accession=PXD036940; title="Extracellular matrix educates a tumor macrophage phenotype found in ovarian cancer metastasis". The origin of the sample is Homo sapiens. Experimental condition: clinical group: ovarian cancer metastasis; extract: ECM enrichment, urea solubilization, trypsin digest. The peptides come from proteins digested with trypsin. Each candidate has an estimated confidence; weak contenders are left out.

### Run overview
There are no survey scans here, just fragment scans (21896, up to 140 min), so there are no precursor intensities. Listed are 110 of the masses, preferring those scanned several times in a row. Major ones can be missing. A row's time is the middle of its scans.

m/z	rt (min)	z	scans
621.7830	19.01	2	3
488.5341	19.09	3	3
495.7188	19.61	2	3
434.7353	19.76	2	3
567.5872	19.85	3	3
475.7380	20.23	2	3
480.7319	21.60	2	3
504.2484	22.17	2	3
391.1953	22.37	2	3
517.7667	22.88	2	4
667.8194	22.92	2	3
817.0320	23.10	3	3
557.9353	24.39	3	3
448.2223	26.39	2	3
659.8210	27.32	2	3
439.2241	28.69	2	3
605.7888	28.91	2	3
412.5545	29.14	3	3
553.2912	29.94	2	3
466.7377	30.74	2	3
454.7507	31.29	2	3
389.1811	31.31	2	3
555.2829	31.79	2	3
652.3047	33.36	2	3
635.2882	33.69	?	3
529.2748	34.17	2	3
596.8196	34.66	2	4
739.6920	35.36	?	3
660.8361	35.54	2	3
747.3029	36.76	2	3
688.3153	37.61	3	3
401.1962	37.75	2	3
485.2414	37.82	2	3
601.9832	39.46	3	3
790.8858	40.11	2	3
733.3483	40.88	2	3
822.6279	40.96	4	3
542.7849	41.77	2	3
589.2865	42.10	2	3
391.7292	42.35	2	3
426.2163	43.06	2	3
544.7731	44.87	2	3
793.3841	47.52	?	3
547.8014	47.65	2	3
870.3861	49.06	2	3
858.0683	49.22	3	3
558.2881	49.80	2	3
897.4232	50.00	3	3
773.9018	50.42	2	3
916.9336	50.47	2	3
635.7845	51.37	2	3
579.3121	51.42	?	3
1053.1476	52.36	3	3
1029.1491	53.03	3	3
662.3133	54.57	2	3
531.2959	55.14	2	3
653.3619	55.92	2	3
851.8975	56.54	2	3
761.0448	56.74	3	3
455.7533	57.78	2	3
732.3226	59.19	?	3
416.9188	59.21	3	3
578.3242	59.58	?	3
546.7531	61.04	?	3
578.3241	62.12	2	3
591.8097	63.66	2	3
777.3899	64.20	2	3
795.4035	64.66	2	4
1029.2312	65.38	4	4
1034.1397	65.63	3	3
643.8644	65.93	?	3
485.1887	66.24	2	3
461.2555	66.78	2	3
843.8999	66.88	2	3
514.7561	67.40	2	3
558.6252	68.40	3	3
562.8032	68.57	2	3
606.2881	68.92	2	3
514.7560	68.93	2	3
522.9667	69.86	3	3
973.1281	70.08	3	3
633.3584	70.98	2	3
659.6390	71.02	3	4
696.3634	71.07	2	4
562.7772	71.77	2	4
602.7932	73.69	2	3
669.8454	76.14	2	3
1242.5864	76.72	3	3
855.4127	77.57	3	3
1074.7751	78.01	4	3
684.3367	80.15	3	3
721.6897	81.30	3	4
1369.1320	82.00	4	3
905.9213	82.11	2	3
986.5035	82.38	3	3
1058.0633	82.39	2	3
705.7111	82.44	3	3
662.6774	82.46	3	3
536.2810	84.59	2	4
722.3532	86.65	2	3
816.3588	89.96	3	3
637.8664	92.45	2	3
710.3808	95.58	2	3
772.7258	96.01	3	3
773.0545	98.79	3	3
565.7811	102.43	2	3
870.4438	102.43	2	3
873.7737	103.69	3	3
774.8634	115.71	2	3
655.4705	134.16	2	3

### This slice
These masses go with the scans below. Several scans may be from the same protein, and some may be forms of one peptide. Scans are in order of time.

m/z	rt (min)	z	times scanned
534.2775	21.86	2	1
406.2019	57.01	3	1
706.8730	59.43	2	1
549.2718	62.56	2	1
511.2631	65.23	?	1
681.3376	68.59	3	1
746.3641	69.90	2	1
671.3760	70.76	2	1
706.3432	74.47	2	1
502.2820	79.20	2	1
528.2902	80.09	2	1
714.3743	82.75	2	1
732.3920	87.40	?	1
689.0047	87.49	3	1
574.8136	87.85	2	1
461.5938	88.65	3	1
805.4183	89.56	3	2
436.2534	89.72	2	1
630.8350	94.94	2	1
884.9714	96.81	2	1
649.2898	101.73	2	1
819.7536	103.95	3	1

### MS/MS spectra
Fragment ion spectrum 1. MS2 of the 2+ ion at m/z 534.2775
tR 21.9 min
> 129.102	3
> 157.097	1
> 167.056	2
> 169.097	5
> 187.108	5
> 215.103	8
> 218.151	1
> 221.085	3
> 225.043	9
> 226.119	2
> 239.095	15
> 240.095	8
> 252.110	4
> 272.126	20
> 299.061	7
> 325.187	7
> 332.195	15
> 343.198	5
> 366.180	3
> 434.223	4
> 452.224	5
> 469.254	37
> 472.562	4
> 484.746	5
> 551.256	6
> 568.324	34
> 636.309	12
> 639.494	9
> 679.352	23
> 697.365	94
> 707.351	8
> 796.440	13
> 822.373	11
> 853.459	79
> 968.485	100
Fragment matches: 129.102 = y(1)-H2O, 157.097 = int GV, 187.108 = a(2), 215.103 = b(2), 218.151 = y(2), 252.110 = int HN, 272.126 = b(3), 332.195 = y(3), 366.180 = int EVH, 452.224 = y(4)-NH3, 469.254 = y(4), 484.746 = y(9)^2, 568.324 = y(5), 679.352 = y(6)-H2O, 697.365 = y(6), 796.440 = y(7), 853.459 = y(8), 968.485 = y(9)
Best match: VDGVEVHNAK, 99%
Source protein: Immunoglobulin gamma-1 heavy chain (P0DOX5) (or a close relative)

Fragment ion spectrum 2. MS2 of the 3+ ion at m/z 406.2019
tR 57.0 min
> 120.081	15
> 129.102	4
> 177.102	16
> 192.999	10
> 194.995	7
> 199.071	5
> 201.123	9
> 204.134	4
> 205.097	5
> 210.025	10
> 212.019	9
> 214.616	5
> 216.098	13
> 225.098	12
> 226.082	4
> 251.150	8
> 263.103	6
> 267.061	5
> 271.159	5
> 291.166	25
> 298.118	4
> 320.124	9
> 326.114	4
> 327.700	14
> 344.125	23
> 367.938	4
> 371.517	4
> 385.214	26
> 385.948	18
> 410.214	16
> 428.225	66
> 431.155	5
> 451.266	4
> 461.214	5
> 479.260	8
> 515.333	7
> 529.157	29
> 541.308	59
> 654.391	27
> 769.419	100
Fragment matches: 120.081 = imm. F, 129.102 = y(1)-H2O, 177.102 = int GF-CO, 204.134 = y(2), 205.097 = int GF, 214.616 = y(4)^2, 216.098 = a(2), 225.098 = int HS, 226.082 = b(2)-H2O, 251.150 = int LH, 263.103 = int FD, 271.159 = y(5)^2, 291.166 = y(3), 320.124 = int GFD, 327.700 = y(6)^2, 385.214 = y(7)^2, 410.214 = y(4)-H2O, 428.225 = y(4), 431.155 = b(4)-NH3, 451.266 = int LLHS, 479.260 = int DLLH, 541.308 = y(5), 654.391 = y(6), 769.419 = y(7)
Best match: NEGFDLLHSGK, 99%
Source protein: All-trans-retinol dehydrogenase [NAD(+)] ADH1B (ADH1B, P00325) (or a close relative)

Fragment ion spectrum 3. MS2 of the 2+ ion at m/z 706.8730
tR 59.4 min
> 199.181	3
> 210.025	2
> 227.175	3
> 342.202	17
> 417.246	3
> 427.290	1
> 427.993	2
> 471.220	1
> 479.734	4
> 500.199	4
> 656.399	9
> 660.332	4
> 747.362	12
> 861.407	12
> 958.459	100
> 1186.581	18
Fragment matches: 199.181 = a(2), 227.175 = b(2), 342.202 = b(3), 417.246 = y(4), 471.220 = y(10)-NH3^2, 479.734 = y(10)^2, 660.332 = y(7), 747.362 = y(8), 861.407 = y(9), 958.459 = y(10), 1186.581 = y(12)
Best match: LLDLPNSGGEAQAK, 99%
Source protein: 3-hydroxyacyl-CoA dehydrogenase type-2 (HSD17B10, Q99714)

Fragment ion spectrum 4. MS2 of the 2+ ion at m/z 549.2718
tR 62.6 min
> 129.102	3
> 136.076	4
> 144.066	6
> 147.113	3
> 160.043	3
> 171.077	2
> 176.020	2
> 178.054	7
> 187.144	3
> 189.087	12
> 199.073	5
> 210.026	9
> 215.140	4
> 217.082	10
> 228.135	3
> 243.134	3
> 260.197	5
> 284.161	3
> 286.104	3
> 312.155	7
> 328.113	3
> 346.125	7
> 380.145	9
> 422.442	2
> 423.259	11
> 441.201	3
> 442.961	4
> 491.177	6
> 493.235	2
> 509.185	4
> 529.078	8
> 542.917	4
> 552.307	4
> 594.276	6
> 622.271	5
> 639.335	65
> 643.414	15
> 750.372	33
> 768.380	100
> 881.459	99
Fragment matches: 129.102 = y(1)-H2O, 136.076 = imm. Y, 147.113 = y(1), 187.144 = int TL-CO, 189.087 = a(2), 199.073 = b(2)-H2O, 215.140 = int TL, 217.082 = b(2), 243.134 = int LE, 260.197 = y(2), 312.155 = b(3)-H2O, 328.113 = int ESE-H2O, 346.125 = int ESE, 380.145 = int SEY, 423.259 = y(3), 441.201 = b(4)-H2O, 509.185 = int ESEY, 552.307 = y(4), 639.335 = y(5), 750.372 = y(6)-H2O, 768.380 = y(6), 881.459 = y(7)
Best match: DTLESEYLK, 99%
Source protein: Basement membrane-specific heparan sulfate proteoglycan core protein (HSPG2, P98160)

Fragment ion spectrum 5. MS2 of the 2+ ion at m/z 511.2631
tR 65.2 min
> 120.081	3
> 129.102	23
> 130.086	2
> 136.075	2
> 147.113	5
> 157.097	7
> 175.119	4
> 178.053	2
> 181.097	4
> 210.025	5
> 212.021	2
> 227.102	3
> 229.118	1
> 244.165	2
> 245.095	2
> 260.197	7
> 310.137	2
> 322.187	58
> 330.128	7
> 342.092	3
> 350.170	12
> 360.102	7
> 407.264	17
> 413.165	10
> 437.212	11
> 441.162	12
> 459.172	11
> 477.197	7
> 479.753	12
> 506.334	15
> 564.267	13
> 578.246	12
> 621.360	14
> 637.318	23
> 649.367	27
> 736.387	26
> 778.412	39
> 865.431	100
Fragment matches: 120.081 = imm. F, 129.102 = a(2), 130.086 = y(1)-NH3, 147.113 = y(1), 157.097 = b(2), 229.118 = int VE, 260.197 = y(2), 330.128 = int DDV, 342.092 = int EDD-H2O, 360.102 = int EDD, 407.264 = y(3), 459.172 = int VEDD, 477.197 = int DDVF, 506.334 = y(4), 621.360 = y(5), 736.387 = y(6), 865.431 = y(7)
Best match: GVEDDVFIK, 99%
Source protein: Maltase-glucoamylase (MGAM, O43451)

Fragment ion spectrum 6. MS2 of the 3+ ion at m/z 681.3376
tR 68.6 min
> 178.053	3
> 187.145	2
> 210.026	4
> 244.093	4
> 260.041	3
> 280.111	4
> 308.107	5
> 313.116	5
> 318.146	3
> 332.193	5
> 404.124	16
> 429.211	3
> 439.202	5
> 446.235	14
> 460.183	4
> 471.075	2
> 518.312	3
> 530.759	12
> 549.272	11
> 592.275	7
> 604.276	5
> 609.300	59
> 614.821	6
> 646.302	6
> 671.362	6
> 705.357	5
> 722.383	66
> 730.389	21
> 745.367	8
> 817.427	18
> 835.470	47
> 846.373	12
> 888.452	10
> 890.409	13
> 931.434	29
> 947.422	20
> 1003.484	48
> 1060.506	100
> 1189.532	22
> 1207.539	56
Fragment matches: 187.145 = a(2), 244.093 = int ADG, 318.146 = int GM[Oxidation]L, 332.193 = y(3), 429.211 = y(4)-NH3, 446.235 = y(4), 518.312 = b(4), 530.759 = b(10)^2, 592.275 = y(5)-NH3, 604.276 = b(11)^2, 609.300 = y(5), 705.357 = y(6)-NH3, 722.383 = y(6), 730.389 = b(6), 817.427 = b(7), 835.470 = y(7), 888.452 = b(8), 1003.484 = b(9), 1060.506 = b(10), 1189.532 = b(11)-H2O, 1207.539 = b(11)
Best match: ITFRPDSADGM[Oxidation]LLYNGQK, 99%
Source protein: Basement membrane-specific heparan sulfate proteoglycan core protein (HSPG2, P98160)

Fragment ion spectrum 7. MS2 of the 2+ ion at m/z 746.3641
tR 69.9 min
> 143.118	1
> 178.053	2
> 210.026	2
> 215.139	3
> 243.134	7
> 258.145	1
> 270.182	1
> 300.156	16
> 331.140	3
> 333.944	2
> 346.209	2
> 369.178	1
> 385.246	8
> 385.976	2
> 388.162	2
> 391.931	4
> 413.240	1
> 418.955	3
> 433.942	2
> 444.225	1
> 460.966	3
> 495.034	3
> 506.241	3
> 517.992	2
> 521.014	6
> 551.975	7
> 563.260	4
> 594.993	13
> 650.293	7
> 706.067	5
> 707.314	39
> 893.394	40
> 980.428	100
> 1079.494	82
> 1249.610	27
Fragment matches: 215.139 = a(2), 243.134 = b(2), 258.145 = y(2)-NH3, 270.182 = int GIV, 300.156 = b(3), 331.140 = int SWG, 346.209 = y(3), 385.246 = a(4), 388.162 = int WGSG, 413.240 = b(4), 506.241 = y(4), 563.260 = y(5), 650.293 = y(6), 707.314 = y(7), 893.394 = y(8), 980.428 = y(9), 1079.494 = y(10), 1249.610 = y(12)
Best match: LQ[Deamidated]GIVSWGSGC[Carbamidomethyl]AQK, 98%
Source protein: Serine protease 1 (PRSS1, P00760, Bos taurus), a common contaminant

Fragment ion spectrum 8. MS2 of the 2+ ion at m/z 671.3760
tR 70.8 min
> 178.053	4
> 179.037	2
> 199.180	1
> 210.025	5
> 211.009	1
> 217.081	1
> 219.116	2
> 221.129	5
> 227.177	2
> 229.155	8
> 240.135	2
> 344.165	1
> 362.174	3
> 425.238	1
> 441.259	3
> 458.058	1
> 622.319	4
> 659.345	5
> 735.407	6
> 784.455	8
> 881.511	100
Fragment matches: 344.165 = b(3)-H2O, 362.174 = b(3), 441.259 = y(8)^2, 622.319 = int PPNIAE, 784.455 = y(7), 881.511 = y(8)
Best match: LTM[Oxidation]VPPNIAELK, 90%
Source protein: Ras suppressor protein 1 (RSU1, Q15404)

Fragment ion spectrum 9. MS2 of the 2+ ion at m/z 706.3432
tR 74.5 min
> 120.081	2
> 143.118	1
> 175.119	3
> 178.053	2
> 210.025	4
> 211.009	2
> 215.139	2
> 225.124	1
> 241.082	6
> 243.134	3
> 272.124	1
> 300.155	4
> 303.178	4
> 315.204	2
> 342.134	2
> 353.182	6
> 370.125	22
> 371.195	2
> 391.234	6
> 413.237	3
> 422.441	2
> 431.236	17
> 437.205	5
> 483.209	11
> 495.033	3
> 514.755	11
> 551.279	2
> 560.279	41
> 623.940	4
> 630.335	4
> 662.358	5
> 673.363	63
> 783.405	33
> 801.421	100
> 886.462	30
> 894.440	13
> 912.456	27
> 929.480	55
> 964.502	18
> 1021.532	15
Fragment matches: 175.119 = y(1), 215.139 = int EL-CO, 225.124 = int EL-H2O, 241.082 = b(2), 243.134 = int EL, 303.178 = y(2), 342.134 = a(3), 353.182 = int ELQ-H2O, 370.125 = b(3), 371.195 = int ELQ, 431.236 = y(3), 483.209 = b(4), 560.279 = y(4), 673.363 = y(5), 783.405 = y(6)-H2O, 801.421 = y(6), 912.456 = y(7)-NH3, 929.480 = y(7)
Best match: [Gln->pyro-Glu]-QEELQQLEQQR, 99%
Source protein: Plectin (PLEC, Q15149)

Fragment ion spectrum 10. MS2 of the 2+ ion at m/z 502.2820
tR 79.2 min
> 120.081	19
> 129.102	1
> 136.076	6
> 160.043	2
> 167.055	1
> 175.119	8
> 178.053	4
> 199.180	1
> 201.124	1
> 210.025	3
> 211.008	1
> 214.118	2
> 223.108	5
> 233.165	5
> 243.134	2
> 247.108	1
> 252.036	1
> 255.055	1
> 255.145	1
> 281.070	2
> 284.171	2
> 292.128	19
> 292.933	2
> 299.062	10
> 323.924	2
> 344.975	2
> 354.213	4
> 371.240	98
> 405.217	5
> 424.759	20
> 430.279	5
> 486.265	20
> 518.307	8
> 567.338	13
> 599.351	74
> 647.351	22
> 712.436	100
Fragment matches: 120.081 = imm. F, 175.119 = y(1), 292.128 = b(3), 354.213 = y(3)-NH3, 371.240 = y(3), 405.217 = b(4), 486.265 = y(4), 518.307 = b(5), 599.351 = y(5), 712.436 = y(6)
Best match: SGFLLDPVR, 99%
Source protein: Plectin (PLEC, Q15149)

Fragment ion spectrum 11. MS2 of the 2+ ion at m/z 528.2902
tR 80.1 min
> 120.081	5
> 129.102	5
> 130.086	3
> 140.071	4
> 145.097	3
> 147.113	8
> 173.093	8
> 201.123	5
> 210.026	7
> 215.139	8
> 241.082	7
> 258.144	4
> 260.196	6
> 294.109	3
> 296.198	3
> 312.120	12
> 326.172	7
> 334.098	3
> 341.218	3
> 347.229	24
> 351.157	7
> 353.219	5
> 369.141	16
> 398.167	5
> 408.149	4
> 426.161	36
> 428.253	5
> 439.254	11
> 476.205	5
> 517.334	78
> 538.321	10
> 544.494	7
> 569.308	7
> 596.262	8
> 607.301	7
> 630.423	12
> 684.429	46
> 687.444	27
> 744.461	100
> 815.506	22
Fragment matches: 129.102 = y(1)-H2O, 130.086 = y(1)-NH3, 147.113 = y(1), 201.123 = int IS, 241.082 = b(2), 258.144 = int GIS, 260.196 = y(2), 294.109 = b(3)-H2O, 312.120 = b(3), 341.218 = int GLGI, 347.229 = y(3), 369.141 = b(4), 398.167 = a(5), 408.149 = b(5)-H2O, 426.161 = b(5), 517.334 = y(5), 596.262 = b(7), 630.423 = y(6), 687.444 = y(7), 744.461 = y(8), 815.506 = y(9)
Best match: [Gln->pyro-Glu]-QEAGGLGISIK, 99%
Source protein: Beta-2-syntrophin (SNTB2, Q13425)

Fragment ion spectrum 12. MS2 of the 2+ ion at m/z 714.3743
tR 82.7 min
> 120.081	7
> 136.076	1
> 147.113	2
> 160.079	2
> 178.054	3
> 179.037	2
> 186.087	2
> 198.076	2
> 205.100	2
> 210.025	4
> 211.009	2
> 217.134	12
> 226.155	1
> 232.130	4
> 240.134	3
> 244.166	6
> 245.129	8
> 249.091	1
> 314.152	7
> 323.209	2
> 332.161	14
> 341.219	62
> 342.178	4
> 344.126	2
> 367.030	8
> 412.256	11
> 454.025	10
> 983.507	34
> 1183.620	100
Fragment matches: 120.081 = imm. F, 147.113 = y(1), 217.134 = a(2), 226.155 = y(2)-H2O, 244.166 = y(2), 245.129 = b(2), 314.152 = b(3)-H2O, 323.209 = y(3)-H2O, 332.161 = b(3), 341.219 = y(3), 412.256 = y(4), 983.507 = y(9), 1183.620 = y(11)
Best match: PFSIEDVEVAPPK, 99%
Source protein: All-trans-retinol dehydrogenase [NAD(+)] ADH1B (ADH1B, P00325)

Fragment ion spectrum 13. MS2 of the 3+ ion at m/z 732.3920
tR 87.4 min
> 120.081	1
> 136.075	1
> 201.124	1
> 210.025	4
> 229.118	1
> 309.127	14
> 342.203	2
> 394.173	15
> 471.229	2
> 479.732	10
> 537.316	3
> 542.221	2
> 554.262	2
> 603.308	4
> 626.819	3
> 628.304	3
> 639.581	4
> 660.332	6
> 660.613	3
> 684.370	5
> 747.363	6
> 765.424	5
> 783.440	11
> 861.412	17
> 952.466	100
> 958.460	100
Relative to scan 3, this peptide measures about 782.42 Da heavier. The peaks in common include scan 3's y(7), y(8), y(9), y(10) and y(10)^2.
Fragment matches: 201.124 = y(2)-NH3, 229.118 = int LD, 342.203 = int LLD, 471.229 = y(10)-NH3^2, 479.732 = y(10)^2, 542.221 = int PNSGGE, 603.308 = y(6), 660.332 = y(7), 684.370 = b(8), 747.363 = y(8), 765.424 = b(9)-H2O, 783.440 = b(9), 861.412 = y(9), 958.460 = y(10)
Best match: LVGQGASAVLLDLPNSGGEAQAK, 90%
Source protein: 3-hydroxyacyl-CoA dehydrogenase type-2 (HSD17B10, Q99714)

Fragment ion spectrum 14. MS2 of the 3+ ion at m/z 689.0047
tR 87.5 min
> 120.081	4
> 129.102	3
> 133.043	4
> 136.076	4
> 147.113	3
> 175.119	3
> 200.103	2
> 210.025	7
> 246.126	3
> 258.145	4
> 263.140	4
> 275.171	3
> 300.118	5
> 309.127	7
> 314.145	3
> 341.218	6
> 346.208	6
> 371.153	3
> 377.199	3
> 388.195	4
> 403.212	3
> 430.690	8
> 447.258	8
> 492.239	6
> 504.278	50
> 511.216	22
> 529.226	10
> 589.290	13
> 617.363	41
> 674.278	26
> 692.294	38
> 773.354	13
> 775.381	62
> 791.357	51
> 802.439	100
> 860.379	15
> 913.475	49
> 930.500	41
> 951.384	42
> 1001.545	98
Fragment matches: 129.102 = y(1)-H2O, 133.043 = imm. C(cam), 136.076 = imm. Y, 147.113 = y(1), 200.103 = int AQ, 258.145 = y(2)-NH3, 263.140 = int YV, 275.171 = y(2), 300.118 = b(3), 314.145 = int AQN, 346.208 = y(3), 371.153 = b(4), 447.258 = y(4), 504.278 = y(5), 511.216 = b(6)-H2O, 529.226 = b(6), 617.363 = y(6), 674.278 = b(7)-H2O, 692.294 = b(7), 773.354 = b(8)-H2O, 791.357 = b(8), 802.439 = y(8), 913.475 = y(9)-NH3, 930.500 = y(9), 951.384 = b(9), 1001.545 = y(10)
Best match: PSDAGTYVC[Carbamidomethyl]LAQNALGTAQK, 99%
Source protein: Basement membrane-specific heparan sulfate proteoglycan core protein (HSPG2, P98160)

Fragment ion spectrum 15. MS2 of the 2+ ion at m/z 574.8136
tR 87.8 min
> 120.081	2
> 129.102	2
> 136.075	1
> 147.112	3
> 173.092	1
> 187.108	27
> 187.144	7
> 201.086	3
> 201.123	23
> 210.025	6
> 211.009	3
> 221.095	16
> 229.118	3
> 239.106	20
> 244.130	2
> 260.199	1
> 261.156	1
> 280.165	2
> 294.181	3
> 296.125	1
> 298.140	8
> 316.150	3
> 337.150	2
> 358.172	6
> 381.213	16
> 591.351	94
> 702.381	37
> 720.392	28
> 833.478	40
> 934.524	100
Fragment matches: 120.081 = imm. F, 129.102 = y(1)-H2O, 147.112 = y(1), 187.108 = a(2), 201.123 = int VT, 294.181 = y(2), 298.140 = b(3)-H2O, 316.150 = b(3), 381.213 = y(3), 591.351 = y(5), 702.381 = y(6)-H2O, 720.392 = y(6), 833.478 = y(7), 934.524 = y(8)
Best match: DVTLEPLSFK, 99%
Source protein: Coagulation factor XIII A chain (F13A1, P00488)

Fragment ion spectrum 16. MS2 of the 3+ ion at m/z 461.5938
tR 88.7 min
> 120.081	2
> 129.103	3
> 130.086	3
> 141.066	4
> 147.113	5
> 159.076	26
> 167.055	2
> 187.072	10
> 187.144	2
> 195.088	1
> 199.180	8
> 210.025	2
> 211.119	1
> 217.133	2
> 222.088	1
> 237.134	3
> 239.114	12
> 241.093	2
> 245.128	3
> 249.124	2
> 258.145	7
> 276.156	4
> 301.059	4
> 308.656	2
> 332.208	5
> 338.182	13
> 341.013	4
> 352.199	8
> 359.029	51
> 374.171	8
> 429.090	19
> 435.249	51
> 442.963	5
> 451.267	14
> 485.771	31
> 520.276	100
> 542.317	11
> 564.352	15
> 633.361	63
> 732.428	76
Fragment matches: 120.081 = imm. F, 129.103 = y(1)-H2O, 130.086 = y(1)-NH3, 147.113 = y(1), 159.076 = a(2), 187.072 = b(2), 211.119 = int TH-CO, 217.133 = int PF-CO, 237.134 = int HV, 239.114 = int TH, 245.128 = int PF, 258.145 = y(2)-H2O, 276.156 = y(2), 338.182 = int THV, 352.199 = int ITH, 374.171 = int PFE, 435.249 = y(7)^2, 451.267 = int ITHV, 485.771 = y(8)^2, 520.276 = y(4), 542.317 = y(9)^2, 633.361 = y(5), 732.428 = y(6)
Best match: DALITHVLPFEK, 99%
Source protein: All-trans-retinol dehydrogenase [NAD(+)] ADH1B (ADH1B, P00325) (or a close relative)

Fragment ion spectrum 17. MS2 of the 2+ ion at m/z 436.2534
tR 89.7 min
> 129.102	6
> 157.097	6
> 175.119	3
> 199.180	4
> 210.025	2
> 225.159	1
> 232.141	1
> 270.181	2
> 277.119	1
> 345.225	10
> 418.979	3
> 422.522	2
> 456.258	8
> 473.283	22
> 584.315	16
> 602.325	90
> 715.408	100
Fragment matches: 129.102 = a(2), 157.097 = b(2), 175.119 = y(1), 270.181 = b(3), 584.315 = y(5)-H2O, 602.325 = y(5), 715.408 = y(6)
Best match: VGIDNVVR, 50% / VGLQADIR, 5% / other, 45%
More than one peptide fits the precursor and some of the fragments.

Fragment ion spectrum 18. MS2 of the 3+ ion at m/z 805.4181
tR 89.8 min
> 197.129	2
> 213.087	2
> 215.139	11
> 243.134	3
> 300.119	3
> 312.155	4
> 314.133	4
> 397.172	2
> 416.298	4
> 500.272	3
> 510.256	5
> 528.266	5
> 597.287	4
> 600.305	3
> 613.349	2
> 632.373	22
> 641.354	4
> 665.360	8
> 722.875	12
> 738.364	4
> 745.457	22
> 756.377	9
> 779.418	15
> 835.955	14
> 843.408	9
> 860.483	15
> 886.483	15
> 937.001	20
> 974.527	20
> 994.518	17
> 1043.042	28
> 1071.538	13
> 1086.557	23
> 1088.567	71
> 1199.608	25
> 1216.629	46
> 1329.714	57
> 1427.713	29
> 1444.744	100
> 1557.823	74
Fragment matches: 213.087 = int PD, 215.139 = a(2), 243.134 = b(2), 300.119 = int SPD, 312.155 = b(3)-H2O, 314.133 = int PDT, 416.298 = y(3), 528.266 = int PDTTL, 600.305 = y(10)-NH3^2, 632.373 = y(5), 641.354 = int PDTTLL, 665.360 = y(11)^2, 722.875 = y(12)^2, 745.457 = y(6), 779.418 = y(13)^2, 835.955 = y(14)^2, 860.483 = y(7), 886.483 = y(15)^2, 937.001 = y(16)^2, 974.527 = y(8), 994.518 = y(17)^2, 1043.042 = y(18)^2, 1071.538 = y(9)-NH3, 1086.557 = y(19)^2, 1088.567 = y(9), 1199.608 = y(10)-NH3, 1216.629 = y(10), 1329.714 = y(11), 1427.713 = y(12)-NH3, 1444.744 = y(12), 1557.823 = y(13)
Best match: EISPDTTLLDLQNNDISELRK, 99%
Source protein: Biglycan (BGN, P21810)

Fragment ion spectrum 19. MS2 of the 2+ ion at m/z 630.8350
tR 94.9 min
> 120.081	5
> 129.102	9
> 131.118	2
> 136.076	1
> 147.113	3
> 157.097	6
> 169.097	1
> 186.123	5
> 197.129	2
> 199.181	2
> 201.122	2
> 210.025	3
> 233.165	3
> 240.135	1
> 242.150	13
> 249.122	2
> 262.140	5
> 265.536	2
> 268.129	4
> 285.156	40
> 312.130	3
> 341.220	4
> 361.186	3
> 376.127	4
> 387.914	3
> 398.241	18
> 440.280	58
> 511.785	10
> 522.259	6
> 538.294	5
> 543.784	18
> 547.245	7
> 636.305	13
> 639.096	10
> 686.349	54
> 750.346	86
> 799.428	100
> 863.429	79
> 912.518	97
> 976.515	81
Fragment matches: 129.102 = a(1), 147.113 = y(1), 157.097 = b(1), 242.150 = int QL, 262.140 = y(2), 268.129 = b(2)-NH3, 285.156 = b(2), 341.220 = int LIN, 376.127 = int NNM[Oxidation], 398.241 = b(3), 522.259 = y(4), 543.784 = y(9)-H2O^2, 636.305 = y(5), 686.349 = y(6)-CH4SO, 750.346 = y(6), 799.428 = y(7)-CH4SO, 863.429 = y(7), 912.518 = y(8)-CH4SO, 976.515 = y(8)
Best match: [Carbamyl]-IQLINNM[Oxidation]LDK, 85% / other, 15%
Source protein: Phosphoglycerate kinase 1 (PGK1, P00558)

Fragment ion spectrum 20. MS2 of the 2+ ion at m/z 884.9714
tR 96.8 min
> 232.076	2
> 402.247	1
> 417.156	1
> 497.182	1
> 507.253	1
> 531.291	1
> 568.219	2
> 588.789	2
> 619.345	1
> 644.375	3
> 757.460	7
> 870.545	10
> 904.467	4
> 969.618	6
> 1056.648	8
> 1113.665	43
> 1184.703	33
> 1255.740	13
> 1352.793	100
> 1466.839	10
Fragment matches: 232.076 = b(2), 402.247 = y(3), 417.156 = b(4), 497.182 = b(5)-NH3, 531.291 = y(4), 568.219 = b(6)-NH3, 644.375 = y(5), 757.460 = y(6), 870.545 = y(7), 969.618 = y(8), 1056.648 = y(9), 1113.665 = y(10), 1184.703 = y(11), 1255.740 = y(12), 1352.793 = y(13), 1466.839 = y(14)
Best match: AC[Carbamidomethyl]ANPAAGSVILLENLR, 99%
Source protein: Phosphoglycerate kinase 1 (PGK1, P00558)

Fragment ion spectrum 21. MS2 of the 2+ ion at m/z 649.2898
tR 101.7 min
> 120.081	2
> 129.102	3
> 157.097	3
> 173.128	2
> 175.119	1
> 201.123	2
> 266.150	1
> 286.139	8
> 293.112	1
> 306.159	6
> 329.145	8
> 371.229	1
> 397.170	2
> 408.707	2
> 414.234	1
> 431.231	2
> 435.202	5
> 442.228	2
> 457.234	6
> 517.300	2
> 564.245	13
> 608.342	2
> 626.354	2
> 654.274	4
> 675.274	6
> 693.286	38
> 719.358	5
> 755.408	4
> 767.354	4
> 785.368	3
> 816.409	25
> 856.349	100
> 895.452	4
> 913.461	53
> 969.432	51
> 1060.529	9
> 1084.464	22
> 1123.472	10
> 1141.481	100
Fragment matches: 129.102 = a(1), 157.097 = b(1), 175.119 = y(1), 286.139 = int GDL, 293.112 = int YE, 306.159 = y(2), 329.145 = b(3), 414.234 = a(4), 435.202 = y(3), 442.228 = b(4), 564.245 = y(4), 675.274 = y(5)-H2O, 693.286 = y(5), 856.349 = y(6), 969.432 = y(7), 1084.464 = y(8), 1141.481 = y(9)
Best match: [Carbamyl]-LGDLYEEEMR, 85% / other, 15%
Source protein: Vimentin (VIM, P08670)

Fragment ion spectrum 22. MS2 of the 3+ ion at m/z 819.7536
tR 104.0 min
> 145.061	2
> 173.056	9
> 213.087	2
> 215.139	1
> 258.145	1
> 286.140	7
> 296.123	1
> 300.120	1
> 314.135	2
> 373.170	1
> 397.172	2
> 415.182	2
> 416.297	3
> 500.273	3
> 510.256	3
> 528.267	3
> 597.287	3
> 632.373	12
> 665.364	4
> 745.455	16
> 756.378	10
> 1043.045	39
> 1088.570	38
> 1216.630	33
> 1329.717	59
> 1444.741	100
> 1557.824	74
Compared with scan 18, the neutral mass is about 43.01 Da heavier. The peaks in common include that scan's y(6), y(9), y(10), y(11), y(11)^2, y(12), y(13) and y(18)^2. Shifted by that mass: scan 18's b(2) to 286.140.
Fragment matches: 145.061 = a(1), 173.056 = b(1), 213.087 = int PD, 215.139 = int TL, 258.145 = a(2), 286.140 = b(2), 296.123 = int PDT-H2O, 300.120 = int SPD, 314.135 = int PDT, 373.170 = b(3), 415.182 = int PDTT, 416.297 = y(3), 528.267 = int PDTTL, 632.373 = y(5), 665.364 = y(11)^2, 745.455 = y(6), 1043.045 = y(18)^2, 1088.570 = y(9), 1216.630 = y(10), 1329.717 = y(11), 1444.741 = y(12), 1557.824 = y(13)
Best match: [Carbamyl]-EISPDTTLLDLQNNDISELRK, 90%
Source protein: Biglycan (BGN, P21810)

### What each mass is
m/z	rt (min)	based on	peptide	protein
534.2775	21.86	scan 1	VDGVEVHNAK	Immunoglobulin gamma-1 heavy chain (P0DOX5) (or a close relative)
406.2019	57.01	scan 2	NEGFDLLHSGK	ADH1B (or a close relative)
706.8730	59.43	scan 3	LLDLPNSGGEAQAK	HSD17B10
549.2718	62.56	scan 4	DTLESEYLK	HSPG2
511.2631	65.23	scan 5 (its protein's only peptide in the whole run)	GVEDDVFIK	MGAM (rests on one peptide)
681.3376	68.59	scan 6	ITFRPDSADGM[Oxidation]LLYNGQK	HSPG2
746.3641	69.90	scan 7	LQ[Deamidated]GIVSWGSGC[Carbamidomethyl]AQK	PRSS1 of Bos taurus, a contaminant
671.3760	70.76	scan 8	LTM[Oxidation]VPPNIAELK	RSU1
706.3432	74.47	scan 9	[Gln->pyro-Glu]-QEELQQLEQQR	PLEC
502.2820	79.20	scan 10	SGFLLDPVR	PLEC
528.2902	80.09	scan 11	[Gln->pyro-Glu]-QEAGGLGISIK	SNTB2
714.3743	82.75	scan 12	PFSIEDVEVAPPK	ADH1B
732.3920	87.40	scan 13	LVGQGASAVLLDLPNSGGEAQAK	HSD17B10
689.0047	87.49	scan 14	PSDAGTYVC[Carbamidomethyl]LAQNALGTAQK	HSPG2
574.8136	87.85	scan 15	DVTLEPLSFK	F13A1
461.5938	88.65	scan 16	DALITHVLPFEK	ADH1B (or a close relative)
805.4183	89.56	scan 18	EISPDTTLLDLQNNDISELRK	BGN
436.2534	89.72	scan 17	VGIDNVVR (uncertain)	-
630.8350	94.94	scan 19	[Carbamyl]-IQLINNM[Oxidation]LDK	PGK1
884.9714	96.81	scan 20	AC[Carbamidomethyl]ANPAAGSVILLENLR	PGK1
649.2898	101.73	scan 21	[Carbamyl]-LGDLYEEEMR	VIM
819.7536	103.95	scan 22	[Carbamyl]-EISPDTTLLDLQNNDISELRK	BGN

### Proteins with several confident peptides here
- Scans 2, 12 and 16: 3 peptides of All-trans-retinol dehydrogenase [NAD(+)] ADH1B (ADH1B, P00325). These scans cover residues 21-33, 344-355 and 357-367 of its 375 residues. 2 of the peptides could also come from a close relative.
- Scans 3 and 13: 2 peptides of 3-hydroxyacyl-CoA dehydrogenase type-2 (HSD17B10, Q99714). These scans cover residues 30-52 of its 261 residues.
- Scans 4, 6 and 14: 3 peptides of Basement membrane-specific heparan sulfate proteoglycan core protein (HSPG2, P98160). These scans cover residues 117-125, 3177-3196 and 3690-3707 of its 4391 residues.
- Scans 9 and 10: 2 peptides of Plectin (PLEC, Q15149). These scans cover residues 2707-2717 and 2873-2881 of its 4684 residues.
- Scans 19 and 20: 2 peptides of Phosphoglycerate kinase 1 (PGK1, P00558). These scans cover residues 107-123 and 221-230 of its 417 residues.